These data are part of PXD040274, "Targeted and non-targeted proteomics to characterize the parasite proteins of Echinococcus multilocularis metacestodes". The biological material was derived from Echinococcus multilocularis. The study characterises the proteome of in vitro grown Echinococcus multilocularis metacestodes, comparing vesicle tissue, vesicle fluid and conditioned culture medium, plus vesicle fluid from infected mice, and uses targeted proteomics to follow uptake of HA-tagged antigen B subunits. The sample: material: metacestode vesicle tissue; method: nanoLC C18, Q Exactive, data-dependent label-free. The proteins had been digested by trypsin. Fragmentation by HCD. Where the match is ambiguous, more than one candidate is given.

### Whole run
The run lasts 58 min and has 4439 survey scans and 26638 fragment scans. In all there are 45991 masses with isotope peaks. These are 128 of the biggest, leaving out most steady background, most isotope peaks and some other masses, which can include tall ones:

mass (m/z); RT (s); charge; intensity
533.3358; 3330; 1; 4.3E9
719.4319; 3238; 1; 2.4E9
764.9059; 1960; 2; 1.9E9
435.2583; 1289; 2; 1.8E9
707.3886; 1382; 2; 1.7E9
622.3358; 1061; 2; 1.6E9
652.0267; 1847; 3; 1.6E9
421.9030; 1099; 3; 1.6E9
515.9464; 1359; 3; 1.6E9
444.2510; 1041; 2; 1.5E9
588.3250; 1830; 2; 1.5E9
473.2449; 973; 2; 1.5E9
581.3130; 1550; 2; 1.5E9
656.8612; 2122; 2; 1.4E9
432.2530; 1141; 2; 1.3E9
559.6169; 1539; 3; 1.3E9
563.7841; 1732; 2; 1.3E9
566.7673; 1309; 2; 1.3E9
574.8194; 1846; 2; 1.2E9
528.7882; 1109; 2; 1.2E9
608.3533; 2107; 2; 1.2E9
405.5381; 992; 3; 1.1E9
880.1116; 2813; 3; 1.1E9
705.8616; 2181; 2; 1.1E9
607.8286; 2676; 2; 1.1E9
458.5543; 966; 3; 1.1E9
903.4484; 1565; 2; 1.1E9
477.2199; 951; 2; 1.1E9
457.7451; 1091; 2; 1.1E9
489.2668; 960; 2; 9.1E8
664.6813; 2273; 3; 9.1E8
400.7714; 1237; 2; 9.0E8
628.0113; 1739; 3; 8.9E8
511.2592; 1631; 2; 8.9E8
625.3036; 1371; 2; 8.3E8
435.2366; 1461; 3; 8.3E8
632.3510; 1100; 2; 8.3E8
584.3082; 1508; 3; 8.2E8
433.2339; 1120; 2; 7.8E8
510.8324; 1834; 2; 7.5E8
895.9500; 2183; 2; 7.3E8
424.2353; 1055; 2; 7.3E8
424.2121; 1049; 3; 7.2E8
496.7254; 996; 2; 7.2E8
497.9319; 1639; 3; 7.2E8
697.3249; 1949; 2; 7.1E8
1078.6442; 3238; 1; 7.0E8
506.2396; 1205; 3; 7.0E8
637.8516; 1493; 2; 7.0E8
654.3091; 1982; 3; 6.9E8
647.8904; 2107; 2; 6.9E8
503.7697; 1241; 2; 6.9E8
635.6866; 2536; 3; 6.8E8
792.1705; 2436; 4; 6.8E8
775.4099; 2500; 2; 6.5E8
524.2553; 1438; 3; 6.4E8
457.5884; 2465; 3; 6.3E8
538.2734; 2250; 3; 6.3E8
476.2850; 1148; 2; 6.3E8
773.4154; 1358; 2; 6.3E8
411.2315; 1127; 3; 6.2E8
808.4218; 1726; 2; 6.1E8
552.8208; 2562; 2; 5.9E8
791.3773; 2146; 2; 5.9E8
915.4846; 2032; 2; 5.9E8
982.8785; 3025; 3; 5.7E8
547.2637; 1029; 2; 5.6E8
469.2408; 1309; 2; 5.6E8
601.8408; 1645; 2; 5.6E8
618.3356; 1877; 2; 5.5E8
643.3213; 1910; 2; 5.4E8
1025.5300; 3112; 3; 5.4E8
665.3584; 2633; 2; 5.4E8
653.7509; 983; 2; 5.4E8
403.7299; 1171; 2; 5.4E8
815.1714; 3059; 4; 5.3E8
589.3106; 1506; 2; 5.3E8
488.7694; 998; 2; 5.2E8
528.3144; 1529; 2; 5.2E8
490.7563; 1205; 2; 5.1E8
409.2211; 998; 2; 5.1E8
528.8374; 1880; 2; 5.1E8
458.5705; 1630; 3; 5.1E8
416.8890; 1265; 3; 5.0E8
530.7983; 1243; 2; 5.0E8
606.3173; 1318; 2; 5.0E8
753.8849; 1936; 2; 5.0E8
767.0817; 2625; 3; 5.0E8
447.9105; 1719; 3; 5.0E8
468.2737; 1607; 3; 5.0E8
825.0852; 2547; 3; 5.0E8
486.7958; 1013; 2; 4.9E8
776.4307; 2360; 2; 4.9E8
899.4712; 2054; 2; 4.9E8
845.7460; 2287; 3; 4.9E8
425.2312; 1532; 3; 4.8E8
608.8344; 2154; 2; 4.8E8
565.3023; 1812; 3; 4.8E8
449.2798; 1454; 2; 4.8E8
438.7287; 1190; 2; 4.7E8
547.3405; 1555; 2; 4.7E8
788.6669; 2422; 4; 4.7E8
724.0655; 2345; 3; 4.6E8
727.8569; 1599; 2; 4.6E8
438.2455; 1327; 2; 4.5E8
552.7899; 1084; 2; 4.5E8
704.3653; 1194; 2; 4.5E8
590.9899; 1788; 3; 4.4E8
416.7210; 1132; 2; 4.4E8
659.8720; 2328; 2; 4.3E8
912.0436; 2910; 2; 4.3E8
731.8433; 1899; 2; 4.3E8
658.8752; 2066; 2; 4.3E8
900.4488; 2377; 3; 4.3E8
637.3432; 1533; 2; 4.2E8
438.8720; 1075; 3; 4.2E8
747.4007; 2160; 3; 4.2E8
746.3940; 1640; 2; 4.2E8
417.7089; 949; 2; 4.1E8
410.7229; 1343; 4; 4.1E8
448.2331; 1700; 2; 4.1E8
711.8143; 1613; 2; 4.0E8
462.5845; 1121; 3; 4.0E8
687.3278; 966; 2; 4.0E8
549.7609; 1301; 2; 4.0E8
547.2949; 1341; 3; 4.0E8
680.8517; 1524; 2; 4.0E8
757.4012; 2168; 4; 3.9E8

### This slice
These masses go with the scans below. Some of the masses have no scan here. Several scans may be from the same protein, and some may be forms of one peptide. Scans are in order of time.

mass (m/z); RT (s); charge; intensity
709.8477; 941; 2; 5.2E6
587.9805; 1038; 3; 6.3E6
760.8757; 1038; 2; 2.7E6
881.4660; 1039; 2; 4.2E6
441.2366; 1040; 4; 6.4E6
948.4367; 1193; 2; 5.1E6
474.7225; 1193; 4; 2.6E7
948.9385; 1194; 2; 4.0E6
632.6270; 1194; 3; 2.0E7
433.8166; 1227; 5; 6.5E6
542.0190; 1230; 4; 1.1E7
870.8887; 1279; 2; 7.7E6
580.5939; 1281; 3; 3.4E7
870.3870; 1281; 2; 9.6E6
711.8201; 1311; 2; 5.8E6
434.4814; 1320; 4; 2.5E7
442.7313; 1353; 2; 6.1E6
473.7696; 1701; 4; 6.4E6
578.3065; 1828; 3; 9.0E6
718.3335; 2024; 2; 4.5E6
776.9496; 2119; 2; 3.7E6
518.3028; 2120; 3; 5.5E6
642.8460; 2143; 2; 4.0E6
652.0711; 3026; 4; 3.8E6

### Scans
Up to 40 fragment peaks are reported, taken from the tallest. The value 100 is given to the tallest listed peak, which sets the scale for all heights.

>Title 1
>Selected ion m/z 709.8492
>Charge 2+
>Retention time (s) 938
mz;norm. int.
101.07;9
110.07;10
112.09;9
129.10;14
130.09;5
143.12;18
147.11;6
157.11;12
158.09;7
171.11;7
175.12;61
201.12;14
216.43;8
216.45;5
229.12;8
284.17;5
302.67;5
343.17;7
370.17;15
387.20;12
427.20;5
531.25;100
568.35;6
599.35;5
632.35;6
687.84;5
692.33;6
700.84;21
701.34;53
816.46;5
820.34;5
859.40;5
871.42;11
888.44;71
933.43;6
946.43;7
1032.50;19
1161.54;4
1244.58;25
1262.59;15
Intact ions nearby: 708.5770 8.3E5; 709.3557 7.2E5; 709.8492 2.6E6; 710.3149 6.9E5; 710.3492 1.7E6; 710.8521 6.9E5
Peptide call: no confident match

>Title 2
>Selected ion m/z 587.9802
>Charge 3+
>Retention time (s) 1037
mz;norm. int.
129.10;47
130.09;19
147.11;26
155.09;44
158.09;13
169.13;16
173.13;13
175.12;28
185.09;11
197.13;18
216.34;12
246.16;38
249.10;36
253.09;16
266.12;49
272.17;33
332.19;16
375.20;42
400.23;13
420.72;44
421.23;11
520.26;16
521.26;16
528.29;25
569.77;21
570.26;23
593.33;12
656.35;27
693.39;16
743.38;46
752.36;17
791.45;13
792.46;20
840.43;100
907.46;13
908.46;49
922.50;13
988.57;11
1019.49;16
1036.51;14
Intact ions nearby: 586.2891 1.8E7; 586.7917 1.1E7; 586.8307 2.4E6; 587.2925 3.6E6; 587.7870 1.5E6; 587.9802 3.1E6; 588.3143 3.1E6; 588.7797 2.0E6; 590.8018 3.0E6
Peptide call: LKHDVSLEPSQQQPR (98%)
From: Expressed conserved protein (EmuJ_000573000, A0A068Y567)
Fragment matches: y1 +R at 175.12, y2 +P at 272.17, y3 +Q at 400.23, y4 +Q at 528.29, y5 +Q at 656.35, y6 +S at 743.38, y7 +P at 840.43, y7++ at 420.72, b8 at 922.50, y1-NH3 at 158.09, y13-NH3++ at 752.36

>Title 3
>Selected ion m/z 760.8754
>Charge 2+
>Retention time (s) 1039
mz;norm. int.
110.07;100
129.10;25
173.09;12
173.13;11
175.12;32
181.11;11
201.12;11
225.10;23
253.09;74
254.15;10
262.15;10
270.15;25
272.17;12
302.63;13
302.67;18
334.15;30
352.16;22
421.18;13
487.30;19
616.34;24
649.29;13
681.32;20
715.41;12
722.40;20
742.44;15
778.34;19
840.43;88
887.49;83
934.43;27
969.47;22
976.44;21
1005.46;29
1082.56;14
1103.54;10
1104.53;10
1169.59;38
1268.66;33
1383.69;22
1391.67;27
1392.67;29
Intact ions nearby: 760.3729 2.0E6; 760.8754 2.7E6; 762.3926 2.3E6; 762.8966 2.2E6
Relative to scan 2, this peptide measures about 241.18 Da lighter. Shared peaks include scan 2's y1, y2 and y7. Moved by the same mass: that scan's b8 to 681.32 (b6 here).
Peptide call: HDVSLEPSQQQPR (99%)
From: Expressed conserved protein (EmuJ_000573000, A0A068Y567)
Fragment matches: y1 +R at 175.12, y2 +P at 272.17, y7 at 840.43, y8 +E at 969.47, y9 +L at 1082.56, y10 +S at 1169.59, y11 +V at 1268.66, y12 +D at 1383.69, b2 +HD at 253.09, b3 +V at 352.16, b6 +SLE at 681.32, b3-H2O at 334.15, b4-H2O at 421.18, b9-NH3 at 976.44, a2 at 225.10, int SL-CO at 173.13, int SL at 201.12, immonium H at 110.07

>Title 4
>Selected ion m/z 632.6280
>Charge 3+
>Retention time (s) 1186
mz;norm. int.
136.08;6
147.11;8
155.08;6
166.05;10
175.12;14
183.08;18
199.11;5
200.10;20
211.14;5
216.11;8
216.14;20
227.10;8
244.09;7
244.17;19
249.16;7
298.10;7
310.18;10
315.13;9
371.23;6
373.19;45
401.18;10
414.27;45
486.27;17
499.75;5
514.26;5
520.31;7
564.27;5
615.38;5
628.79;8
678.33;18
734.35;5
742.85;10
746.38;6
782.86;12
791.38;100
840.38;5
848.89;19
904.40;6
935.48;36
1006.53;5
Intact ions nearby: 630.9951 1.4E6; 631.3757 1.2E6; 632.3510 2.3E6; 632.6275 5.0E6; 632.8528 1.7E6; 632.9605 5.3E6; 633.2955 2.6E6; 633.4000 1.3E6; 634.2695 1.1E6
Peptide call: AQDPEVEELQHEC[Carbamidomethyl]RR (99%)
From: Regulator of microtubule dynamics protein 1 (EmuJ_000907600, A0A068Y9G2)
Fragment matches: y1 +R at 175.12, y7++ at 499.75, y8++ +E at 564.27, y9++ +E at 628.79, y10++ +V at 678.33, y11++ +E at 742.85, y12++ +P at 791.38, y13++ +D at 848.89, b2 +AQ at 200.10, b3 +D at 315.13, y12-NH3++ at 782.86, y13-NH3++ at 840.38, y14-NH3++ at 904.40, b2-NH3 at 183.08, b3-NH3 at 298.10, int PE-CO at 199.11, int PE at 227.10, int QD at 244.09

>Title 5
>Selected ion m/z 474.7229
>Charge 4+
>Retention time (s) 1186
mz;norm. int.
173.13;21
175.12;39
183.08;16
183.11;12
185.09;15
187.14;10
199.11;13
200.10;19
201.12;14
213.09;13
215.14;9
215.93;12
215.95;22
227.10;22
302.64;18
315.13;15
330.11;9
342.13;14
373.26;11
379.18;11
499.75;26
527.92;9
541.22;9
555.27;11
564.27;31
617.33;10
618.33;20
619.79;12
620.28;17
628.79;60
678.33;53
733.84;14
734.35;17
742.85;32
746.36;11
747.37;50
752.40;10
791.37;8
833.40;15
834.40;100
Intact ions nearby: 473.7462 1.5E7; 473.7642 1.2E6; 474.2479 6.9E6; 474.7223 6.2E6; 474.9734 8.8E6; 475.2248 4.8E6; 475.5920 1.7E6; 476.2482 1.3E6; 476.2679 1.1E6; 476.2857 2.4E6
Same neutral mass as scan 4, in a different charge state and at about the same time. Recurring here: scan 4's b3, y1, y7++, y8++, y9++, y10++, y11++ and y12++.
Peptide call: AQDPEVEELQHEC[Carbamidomethyl]RR (99%)
From: Regulator of microtubule dynamics protein 1 (EmuJ_000907600, A0A068Y9G2)
Fragment matches: y1 +R at 175.12, y5++ at 379.18, y7++ +LQ at 499.75, y8++ +E at 564.27, y9++ +E at 628.79, y10++ +V at 678.33, y11++ +E at 742.85, y12++ +P at 791.37, y12+++ at 527.92, b2 +AQ at 200.10, b3 +D at 315.13, b5 +PE at 541.22, y8-H2O++ at 555.27, y9-H2O++ at 619.79, y9-NH3++ at 620.28, y11-H2O++ at 733.84, b2-NH3 at 183.08, int DP-CO at 185.09, int PE-CO at 199.11, int DP at 213.09, int PE at 227.10, int DPE at 342.13, y11-H2O++ isotope at 734.35

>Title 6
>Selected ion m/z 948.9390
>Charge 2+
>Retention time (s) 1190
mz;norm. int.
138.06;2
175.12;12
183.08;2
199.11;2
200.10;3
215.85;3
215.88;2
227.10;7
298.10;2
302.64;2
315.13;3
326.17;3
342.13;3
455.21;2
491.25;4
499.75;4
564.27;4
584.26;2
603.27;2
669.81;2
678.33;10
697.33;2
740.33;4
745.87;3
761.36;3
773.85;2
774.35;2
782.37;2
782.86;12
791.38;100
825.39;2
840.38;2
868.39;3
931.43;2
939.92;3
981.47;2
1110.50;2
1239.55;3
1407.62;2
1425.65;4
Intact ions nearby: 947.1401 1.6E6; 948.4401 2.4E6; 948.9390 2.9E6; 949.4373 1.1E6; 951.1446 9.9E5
Peptide call: AQDPEVEELQHEC[Carbamidomethyl]RR via the M+1 peak (99%)
From: Regulator of microtubule dynamics protein 1 (EmuJ_000907600, A0A068Y9G2)
Fragment matches: y1 +R at 175.12, y3 +C[Carbamidomethyl]R at 491.25, y7++ at 499.75, y8++ +E at 564.27, y10++ +VE at 678.33, y12++ +PE at 791.38, b2 +AQ at 200.10, b3 +D at 315.13, y4-NH3 at 603.27, y5-NH3 at 740.33, y6-NH3 at 868.39, y7-NH3 at 981.47, y8-NH3 at 1110.50, y9-NH3 at 1239.55, y10-NH3++ at 669.81, y12-H2O++ at 782.37, y12-NH3++ at 782.86, y13-NH3++ at 840.38, b2-NH3 at 183.08, b3-NH3 at 298.10, precursor-NH3++ at 939.92, int PE-CO at 199.11, int PE at 227.10, int PEV at 326.17, int DPE at 342.13, int PEVE at 455.21, int PEVEE at 584.26

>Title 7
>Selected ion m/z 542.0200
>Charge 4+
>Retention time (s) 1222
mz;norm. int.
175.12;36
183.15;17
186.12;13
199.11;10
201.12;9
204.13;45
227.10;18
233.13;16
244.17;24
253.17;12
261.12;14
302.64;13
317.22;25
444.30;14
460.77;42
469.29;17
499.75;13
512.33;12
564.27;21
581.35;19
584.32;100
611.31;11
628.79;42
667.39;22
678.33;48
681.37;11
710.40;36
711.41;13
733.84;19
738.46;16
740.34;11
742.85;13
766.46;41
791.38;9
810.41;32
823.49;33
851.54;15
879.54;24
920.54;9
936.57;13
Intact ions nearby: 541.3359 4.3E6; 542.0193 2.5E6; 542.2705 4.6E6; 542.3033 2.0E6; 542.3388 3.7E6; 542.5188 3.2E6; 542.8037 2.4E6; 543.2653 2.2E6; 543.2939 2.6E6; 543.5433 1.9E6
Against scan 5, this peptide measures about 269.19 Da heavier. Shared peaks include scan 5's y1, y7++, y8++, y9++, y10++, y11++ and y12++. Moved by the same mass: scan 5's b2 to 469.29 (b4 here), b3 to 584.32 (b5 here), b5 to 810.41 (b7 here).
Peptide call: LRAQDPEVEELQHEC[Carbamidomethyl]RR (99%)
From: Regulator of microtubule dynamics protein 1 (EmuJ_000907600, A0A068Y9G2)
Fragment matches: y1 +R at 175.12, y7++ at 499.75, y8++ +E at 564.27, y9++ +E at 628.79, y10++ +V at 678.33, y11++ +E at 742.85, y12++ +P at 791.38, b4 at 469.29, b5 +D at 584.32, b6 +P at 681.37, b7 +E at 810.41, y11-H2O++ at 733.84, b2-NH3 at 253.17, int PE-CO at 199.11, int PE at 227.10

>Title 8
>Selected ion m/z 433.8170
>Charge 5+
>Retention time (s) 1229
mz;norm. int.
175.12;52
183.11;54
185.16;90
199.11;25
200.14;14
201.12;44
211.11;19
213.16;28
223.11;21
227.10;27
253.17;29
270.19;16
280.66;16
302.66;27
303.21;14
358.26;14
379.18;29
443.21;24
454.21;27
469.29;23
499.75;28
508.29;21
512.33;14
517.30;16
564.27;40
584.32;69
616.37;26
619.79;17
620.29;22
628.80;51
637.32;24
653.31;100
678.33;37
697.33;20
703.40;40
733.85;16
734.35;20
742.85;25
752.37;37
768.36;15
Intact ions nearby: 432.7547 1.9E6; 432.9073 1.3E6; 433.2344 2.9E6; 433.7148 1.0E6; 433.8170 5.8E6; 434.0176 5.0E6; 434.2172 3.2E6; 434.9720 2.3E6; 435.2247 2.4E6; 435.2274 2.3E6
The same neutral mass as scan 7, in a different charge state and at about the same time. The peaks in common include that scan's b4, b5, y1, y7++, y8++, y9++, y10++ and y11++.
Peptide call: LRAQDPEVEELQHEC[Carbamidomethyl]RR (99%)
From: Regulator of microtubule dynamics protein 1 (EmuJ_000907600, A0A068Y9G2)
Fragment matches: y1 +R at 175.12, y5++ at 379.18, y6++ +Q at 443.21, y7++ +L at 499.75, y8++ +E at 564.27, y9++ +E at 628.80, y10++ +V at 678.33, y11++ +E at 742.85, b2 +LR at 270.19, b4 +AQ at 469.29, b5 +D at 584.32, y9-H2O++ at 619.79, y11-H2O++ at 733.85, b2-NH3 at 253.17, y11-H2O++ isotope at 734.35

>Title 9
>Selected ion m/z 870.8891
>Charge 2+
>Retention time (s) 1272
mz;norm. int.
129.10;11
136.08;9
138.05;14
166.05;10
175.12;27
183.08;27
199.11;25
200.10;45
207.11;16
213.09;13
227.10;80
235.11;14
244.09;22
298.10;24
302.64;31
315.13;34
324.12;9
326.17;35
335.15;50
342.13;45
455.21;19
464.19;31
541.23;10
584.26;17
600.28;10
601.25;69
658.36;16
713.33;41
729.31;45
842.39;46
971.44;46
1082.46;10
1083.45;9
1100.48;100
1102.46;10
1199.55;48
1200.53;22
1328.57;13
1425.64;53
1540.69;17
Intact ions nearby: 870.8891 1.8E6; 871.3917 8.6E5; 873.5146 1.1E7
Peptide call: AQDPEVEELQHEC[Carbamidomethyl]R via the M+1 peak (99%)
From: Regulator of microtubule dynamics protein 1 (EmuJ_000907600, A0A068Y9G2)
Fragment matches: y1 +R at 175.12, y2 +C[Carbamidomethyl] at 335.15, y3 +E at 464.19, y4 +H at 601.25, y5 +Q at 729.31, y6 +L at 842.39, y7 +E at 971.44, y8 +E at 1100.48, y9 +V at 1199.55, y9++ at 600.28, y11 +PE at 1425.64, y11++ at 713.33, b2 +AQ at 200.10, b3 +D at 315.13, b5 +PE at 541.23, y8-H2O at 1082.46, y8-NH3 at 1083.45, b2-NH3 at 183.08, b3-NH3 at 298.10, int PE-CO at 199.11, int DP at 213.09, int PE at 227.10, int QD at 244.09, int DPE-H2O at 324.12, int PEV at 326.17, int DPE at 342.13, int PEVE at 455.21, int PEVEE at 584.26

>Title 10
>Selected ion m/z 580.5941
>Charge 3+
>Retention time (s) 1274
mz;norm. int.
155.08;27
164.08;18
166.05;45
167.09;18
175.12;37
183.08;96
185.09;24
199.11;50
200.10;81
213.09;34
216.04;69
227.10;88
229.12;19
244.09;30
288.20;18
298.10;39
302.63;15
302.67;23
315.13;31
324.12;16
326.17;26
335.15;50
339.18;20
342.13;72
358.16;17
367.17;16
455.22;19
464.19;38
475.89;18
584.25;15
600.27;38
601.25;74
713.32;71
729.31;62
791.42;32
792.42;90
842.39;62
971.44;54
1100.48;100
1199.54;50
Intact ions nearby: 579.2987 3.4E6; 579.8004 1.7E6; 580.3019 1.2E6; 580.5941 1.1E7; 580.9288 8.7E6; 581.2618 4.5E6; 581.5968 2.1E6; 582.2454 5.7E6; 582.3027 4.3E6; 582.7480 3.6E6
Against scan 4, the neutral mass is about 156.10 Da lighter. Shared peaks include that scan's b2, b3 and y1. Moved by the same mass, divided by the ion's charge: that scan's y10++ to 600.27 (y9++ here), y12++ to 713.32 (y11++ here).
Peptide call: AQDPEVEELQHEC[Carbamidomethyl]R (99%)
From: Regulator of microtubule dynamics protein 1 (EmuJ_000907600, A0A068Y9G2)
Fragment matches: y1 +R at 175.12, y2 +C[Carbamidomethyl] at 335.15, y3 +E at 464.19, y4 +H at 601.25, y5 +Q at 729.31, y6 +L at 842.39, y7 +E at 971.44, y8 +E at 1100.48, y9 +V at 1199.54, y9++ at 600.27, y11++ +PE at 713.32, y11+++ at 475.89, b2 +AQ at 200.10, b3 +D at 315.13, b2-NH3 at 183.08, b3-NH3 at 298.10, int DP-CO at 185.09, int PE-CO at 199.11, int DP at 213.09, int PE at 227.10, int EV at 229.12, int QD at 244.09, int DPE-H2O at 324.12, int PEV at 326.17, int DPE at 342.13, int EVE at 358.16, int PEVE at 455.22, int PEVEE at 584.25

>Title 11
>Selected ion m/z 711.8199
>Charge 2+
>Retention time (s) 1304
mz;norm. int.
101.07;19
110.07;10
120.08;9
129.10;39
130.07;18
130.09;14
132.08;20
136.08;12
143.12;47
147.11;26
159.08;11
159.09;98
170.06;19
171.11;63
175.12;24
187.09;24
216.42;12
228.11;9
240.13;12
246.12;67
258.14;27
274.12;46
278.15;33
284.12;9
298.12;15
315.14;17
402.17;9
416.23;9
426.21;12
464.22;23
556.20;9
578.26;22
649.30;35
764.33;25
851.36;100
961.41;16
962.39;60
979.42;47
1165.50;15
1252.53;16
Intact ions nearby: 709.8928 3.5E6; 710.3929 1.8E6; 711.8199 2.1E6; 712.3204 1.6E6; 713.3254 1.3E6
Peptide call: VASWQSDANGEMK (99%)
From: Expressed conserved protein (EmuJ_000573000, A0A068Y567)
Fragment matches: y1 +K at 147.11, y2 +M at 278.15, y4 +GE at 464.22, y5 +N at 578.26, y6 +A at 649.30, y7 +D at 764.33, y8 +S at 851.36, y9 +Q at 979.42, y10 +W at 1165.50, y11 +S at 1252.53, b2 +VA at 171.11, b3 +S at 258.14, y1-H2O at 129.10, y1-NH3 at 130.09, y9-H2O at 961.41, y9-NH3 at 962.39, b3-H2O at 240.13, b4-H2O at 426.21, a2 at 143.12, int AS at 159.08, int SW-CO at 246.12, int SW at 274.12, int WQ at 315.14, int SWQ at 402.17, immonium Q at 101.07, immonium W at 159.09

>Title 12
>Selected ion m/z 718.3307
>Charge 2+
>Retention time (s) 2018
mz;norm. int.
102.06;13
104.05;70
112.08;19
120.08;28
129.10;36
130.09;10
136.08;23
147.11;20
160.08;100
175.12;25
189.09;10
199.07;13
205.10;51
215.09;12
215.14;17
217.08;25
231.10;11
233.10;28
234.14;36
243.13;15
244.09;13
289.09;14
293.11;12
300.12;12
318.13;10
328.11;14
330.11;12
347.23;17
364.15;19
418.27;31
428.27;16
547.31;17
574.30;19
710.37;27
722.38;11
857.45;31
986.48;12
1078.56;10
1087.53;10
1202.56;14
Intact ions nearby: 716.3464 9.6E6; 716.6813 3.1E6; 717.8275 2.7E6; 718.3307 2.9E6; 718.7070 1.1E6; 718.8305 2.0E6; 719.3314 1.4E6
Peptide call: MTDTEFYEALSK via the M+1 peak (90%)
Fragment matches: y1 +K at 147.11, y2 +S at 234.14, y3 +L at 347.23, y4 +A at 418.27, y5 +E at 547.31, y6 +Y at 710.37, y7 +F at 857.45, y8 +E at 986.48, y9 +T at 1087.53, y10 +D at 1202.56, b2 +MT at 233.10, y1-H2O at 129.10, y1-NH3 at 130.09, b2-H2O at 215.09, b3-H2O at 330.11, a2 at 205.10, int TD-CO at 189.09, int TD-H2O at 199.07, int TD at 217.08, int TE at 231.10, int YE at 293.11, int TDT-H2O at 300.12, int TDT at 318.13, int YEA at 364.15, immonium E at 102.06, immonium M at 104.05, immonium F at 120.08, immonium Y at 136.08

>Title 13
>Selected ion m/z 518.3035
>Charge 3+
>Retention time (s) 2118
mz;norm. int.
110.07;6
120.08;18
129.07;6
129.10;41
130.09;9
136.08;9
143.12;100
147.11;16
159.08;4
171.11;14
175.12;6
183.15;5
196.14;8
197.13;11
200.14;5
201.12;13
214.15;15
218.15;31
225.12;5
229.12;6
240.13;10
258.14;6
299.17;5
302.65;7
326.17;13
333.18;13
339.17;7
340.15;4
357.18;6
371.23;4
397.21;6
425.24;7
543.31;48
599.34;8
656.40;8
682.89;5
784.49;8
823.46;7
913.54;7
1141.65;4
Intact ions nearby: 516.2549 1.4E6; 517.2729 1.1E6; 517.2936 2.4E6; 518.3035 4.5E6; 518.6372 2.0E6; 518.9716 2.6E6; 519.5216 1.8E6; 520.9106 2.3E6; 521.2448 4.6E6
Peptide call: GIQIDIEKIPIDAK (99%)
From: Expressed conserved protein (EmuJ_000573000, A0A068Y567)
Fragment matches: y1 +K at 147.11, y2 +A at 218.15, y3 +D at 333.18, y5 +PI at 543.31, y6 +I at 656.40, y7 +K at 784.49, y8 +E at 913.54, y10 +DI at 1141.65, b2 +GI at 171.11, b3 +Q at 299.17, y1-H2O at 129.10, y1-NH3 at 130.09, y2-H2O at 200.14, y2-NH3 at 201.12, y12-H2O++ at 682.89, a2 at 143.12, int ID at 229.12, int EK-H2O at 240.13, int EK at 258.14, int PID at 326.17, int QID at 357.18, int IEK at 371.23, int PIDA at 397.21

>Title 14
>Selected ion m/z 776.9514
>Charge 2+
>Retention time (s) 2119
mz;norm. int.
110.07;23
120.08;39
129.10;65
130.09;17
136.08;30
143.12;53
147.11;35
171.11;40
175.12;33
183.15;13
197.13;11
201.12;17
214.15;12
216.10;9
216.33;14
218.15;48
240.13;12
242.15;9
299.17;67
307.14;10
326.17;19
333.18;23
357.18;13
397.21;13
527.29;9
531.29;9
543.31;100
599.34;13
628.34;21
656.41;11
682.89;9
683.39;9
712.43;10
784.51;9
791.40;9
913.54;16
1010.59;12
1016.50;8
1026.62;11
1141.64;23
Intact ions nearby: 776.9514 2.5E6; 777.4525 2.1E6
Same neutral mass as scan 13, in a different charge state and at about the same time. Shared peaks include scan 13's b2, b3, y1, y2, y3, y5, y8 and y10.
Peptide call: GIQIDIEKIPIDAK (99%)
From: Expressed conserved protein (EmuJ_000573000, A0A068Y567)
Fragment matches: y1 +K at 147.11, y2 +A at 218.15, y3 +D at 333.18, y5 +PI at 543.31, y8 +EKI at 913.54, y9 +I at 1026.62, y10 +D at 1141.64, b2 +GI at 171.11, b3 +Q at 299.17, b5 +ID at 527.29, b9 at 1010.59, y1-H2O at 129.10, y1-NH3 at 130.09, y2-NH3 at 201.12, y12-H2O++ at 682.89, y12-NH3++ at 683.39, a2 at 143.12, int IQ-CO at 214.15, int IQ at 242.15, int PID at 326.17, int QID at 357.18, int PIDA at 397.21

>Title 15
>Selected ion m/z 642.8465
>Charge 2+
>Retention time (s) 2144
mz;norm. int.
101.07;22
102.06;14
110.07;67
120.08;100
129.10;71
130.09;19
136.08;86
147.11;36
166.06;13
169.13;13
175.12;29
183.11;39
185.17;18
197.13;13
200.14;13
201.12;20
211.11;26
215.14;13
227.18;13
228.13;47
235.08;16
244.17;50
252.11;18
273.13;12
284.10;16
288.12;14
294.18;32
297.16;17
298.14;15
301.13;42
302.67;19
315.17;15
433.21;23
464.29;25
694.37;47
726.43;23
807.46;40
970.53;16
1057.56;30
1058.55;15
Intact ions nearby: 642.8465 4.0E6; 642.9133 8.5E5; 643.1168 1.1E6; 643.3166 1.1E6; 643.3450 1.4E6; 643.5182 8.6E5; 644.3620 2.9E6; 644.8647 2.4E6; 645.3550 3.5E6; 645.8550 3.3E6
Peptide call: LNSYITEGLFK (99%)
From: Expressed conserved protein (EmuJ_000573000, A0A068Y567)
Fragment matches: y1 +K at 147.11, y2 +F at 294.18, y4 +GL at 464.29, y6 +TE at 694.37, y7 +I at 807.46, y8 +Y at 970.53, y9 +S at 1057.56, b2 +LN at 228.13, b3 +S at 315.17, y1-H2O at 129.10, y1-NH3 at 130.09, b2-NH3 at 211.11, b3-H2O at 297.16, b3-NH3 at 298.14, a2 at 200.14, int IT-H2O at 197.13, int IT at 215.14, int TEG at 288.12, immonium E at 102.06, immonium F at 120.08, immonium Y at 136.08

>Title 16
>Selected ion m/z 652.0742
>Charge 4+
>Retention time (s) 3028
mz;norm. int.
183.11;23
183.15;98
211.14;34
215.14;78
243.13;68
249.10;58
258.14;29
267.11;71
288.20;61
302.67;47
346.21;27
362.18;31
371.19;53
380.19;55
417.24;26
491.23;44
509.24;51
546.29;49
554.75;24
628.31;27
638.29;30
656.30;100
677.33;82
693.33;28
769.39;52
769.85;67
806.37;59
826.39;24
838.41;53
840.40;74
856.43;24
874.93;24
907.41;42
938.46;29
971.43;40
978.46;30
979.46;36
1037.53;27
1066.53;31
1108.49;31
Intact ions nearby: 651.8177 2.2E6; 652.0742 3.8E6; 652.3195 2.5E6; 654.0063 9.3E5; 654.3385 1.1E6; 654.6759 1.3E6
Peptide call: EHLEFLSPITSLEHMFSEMAQK via the M+1 peak (90%)
From: Expressed conserved protein (EmuJ_000573000, A0A068Y567)
Fragment matches: y3 +AQK at 346.21, y6 +SEM at 693.33, y7 +F at 840.40, y8 +M at 971.43, y9 +H at 1108.49, y9++ at 554.75, y13++ at 769.85, y14++ +I at 826.39, y15++ +P at 874.93, b2 +EH at 267.11, b3 +L at 380.19, b4 +E at 509.24, b5 +F at 656.30, b6 +L at 769.39, b7 +S at 856.43, y2-NH3 at 258.14, b2-H2O at 249.10, b3-H2O at 362.18, b4-H2O at 491.23, b5-H2O at 638.29, b7-H2O at 838.41, a5 at 628.31, int PI-CO at 183.15, int PI at 211.14, int IT at 215.14, int LE at 243.13

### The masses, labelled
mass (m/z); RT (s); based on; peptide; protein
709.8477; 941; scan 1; unknown; -
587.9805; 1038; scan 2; LKHDVSLEPSQQQPR; Expressed conserved protein (A0A068Y567)
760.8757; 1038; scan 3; HDVSLEPSQQQPR; Expressed conserved protein (A0A068Y567)
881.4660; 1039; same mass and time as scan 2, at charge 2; LKHDVSLEPSQQQPR; Expressed conserved protein (A0A068Y567)
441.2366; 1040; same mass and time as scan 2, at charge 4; LKHDVSLEPSQQQPR; Expressed conserved protein (A0A068Y567)
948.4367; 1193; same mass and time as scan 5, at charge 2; AQDPEVEELQHEC[Carbamidomethyl]RR; Regulator of microtubule dynamics protein 1 (A0A068Y9G2)
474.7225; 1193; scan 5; AQDPEVEELQHEC[Carbamidomethyl]RR; Regulator of microtubule dynamics protein 1 (A0A068Y9G2)
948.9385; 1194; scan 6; AQDPEVEELQHEC[Carbamidomethyl]RR via the M+1 peak; Regulator of microtubule dynamics protein 1 (A0A068Y9G2)
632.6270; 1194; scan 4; AQDPEVEELQHEC[Carbamidomethyl]RR; Regulator of microtubule dynamics protein 1 (A0A068Y9G2)
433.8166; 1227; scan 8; LRAQDPEVEELQHEC[Carbamidomethyl]RR; Regulator of microtubule dynamics protein 1 (A0A068Y9G2)
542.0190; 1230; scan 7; LRAQDPEVEELQHEC[Carbamidomethyl]RR; Regulator of microtubule dynamics protein 1 (A0A068Y9G2)
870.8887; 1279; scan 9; AQDPEVEELQHEC[Carbamidomethyl]R via the M+1 peak; Regulator of microtubule dynamics protein 1 (A0A068Y9G2)
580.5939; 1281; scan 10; AQDPEVEELQHEC[Carbamidomethyl]R; Regulator of microtubule dynamics protein 1 (A0A068Y9G2)
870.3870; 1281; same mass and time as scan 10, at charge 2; AQDPEVEELQHEC[Carbamidomethyl]R; Regulator of microtubule dynamics protein 1 (A0A068Y9G2)
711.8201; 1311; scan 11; VASWQSDANGEMK; Expressed conserved protein (A0A068Y567)
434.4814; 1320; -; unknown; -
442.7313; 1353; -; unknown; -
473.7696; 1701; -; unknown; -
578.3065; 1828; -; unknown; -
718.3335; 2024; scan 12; MTDTEFYEALSK via the M+1 peak; -
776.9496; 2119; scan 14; GIQIDIEKIPIDAK; Expressed conserved protein (A0A068Y567)
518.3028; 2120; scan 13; GIQIDIEKIPIDAK; Expressed conserved protein (A0A068Y567)
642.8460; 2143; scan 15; LNSYITEGLFK; Expressed conserved protein (A0A068Y567)
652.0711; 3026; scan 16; EHLEFLSPITSLEHMFSEMAQK via the M+1 peak; Expressed conserved protein (A0A068Y567)

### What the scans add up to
- Scans 2, 3, 11, 13, 14, 15 and 16: 6 peptides of Expressed conserved protein (EmuJ_000573000, A0A068Y567). These scans cover residues 75-96, 186-196, 778-791 and 800-827 of its 3245 residues.
- Scans 4, 5, 6, 7, 8, 9 and 10: 3 peptides of Regulator of microtubule dynamics protein 1 (EmuJ_000907600, A0A068Y9G2). These scans cover residues 211-227 of its 230 residues.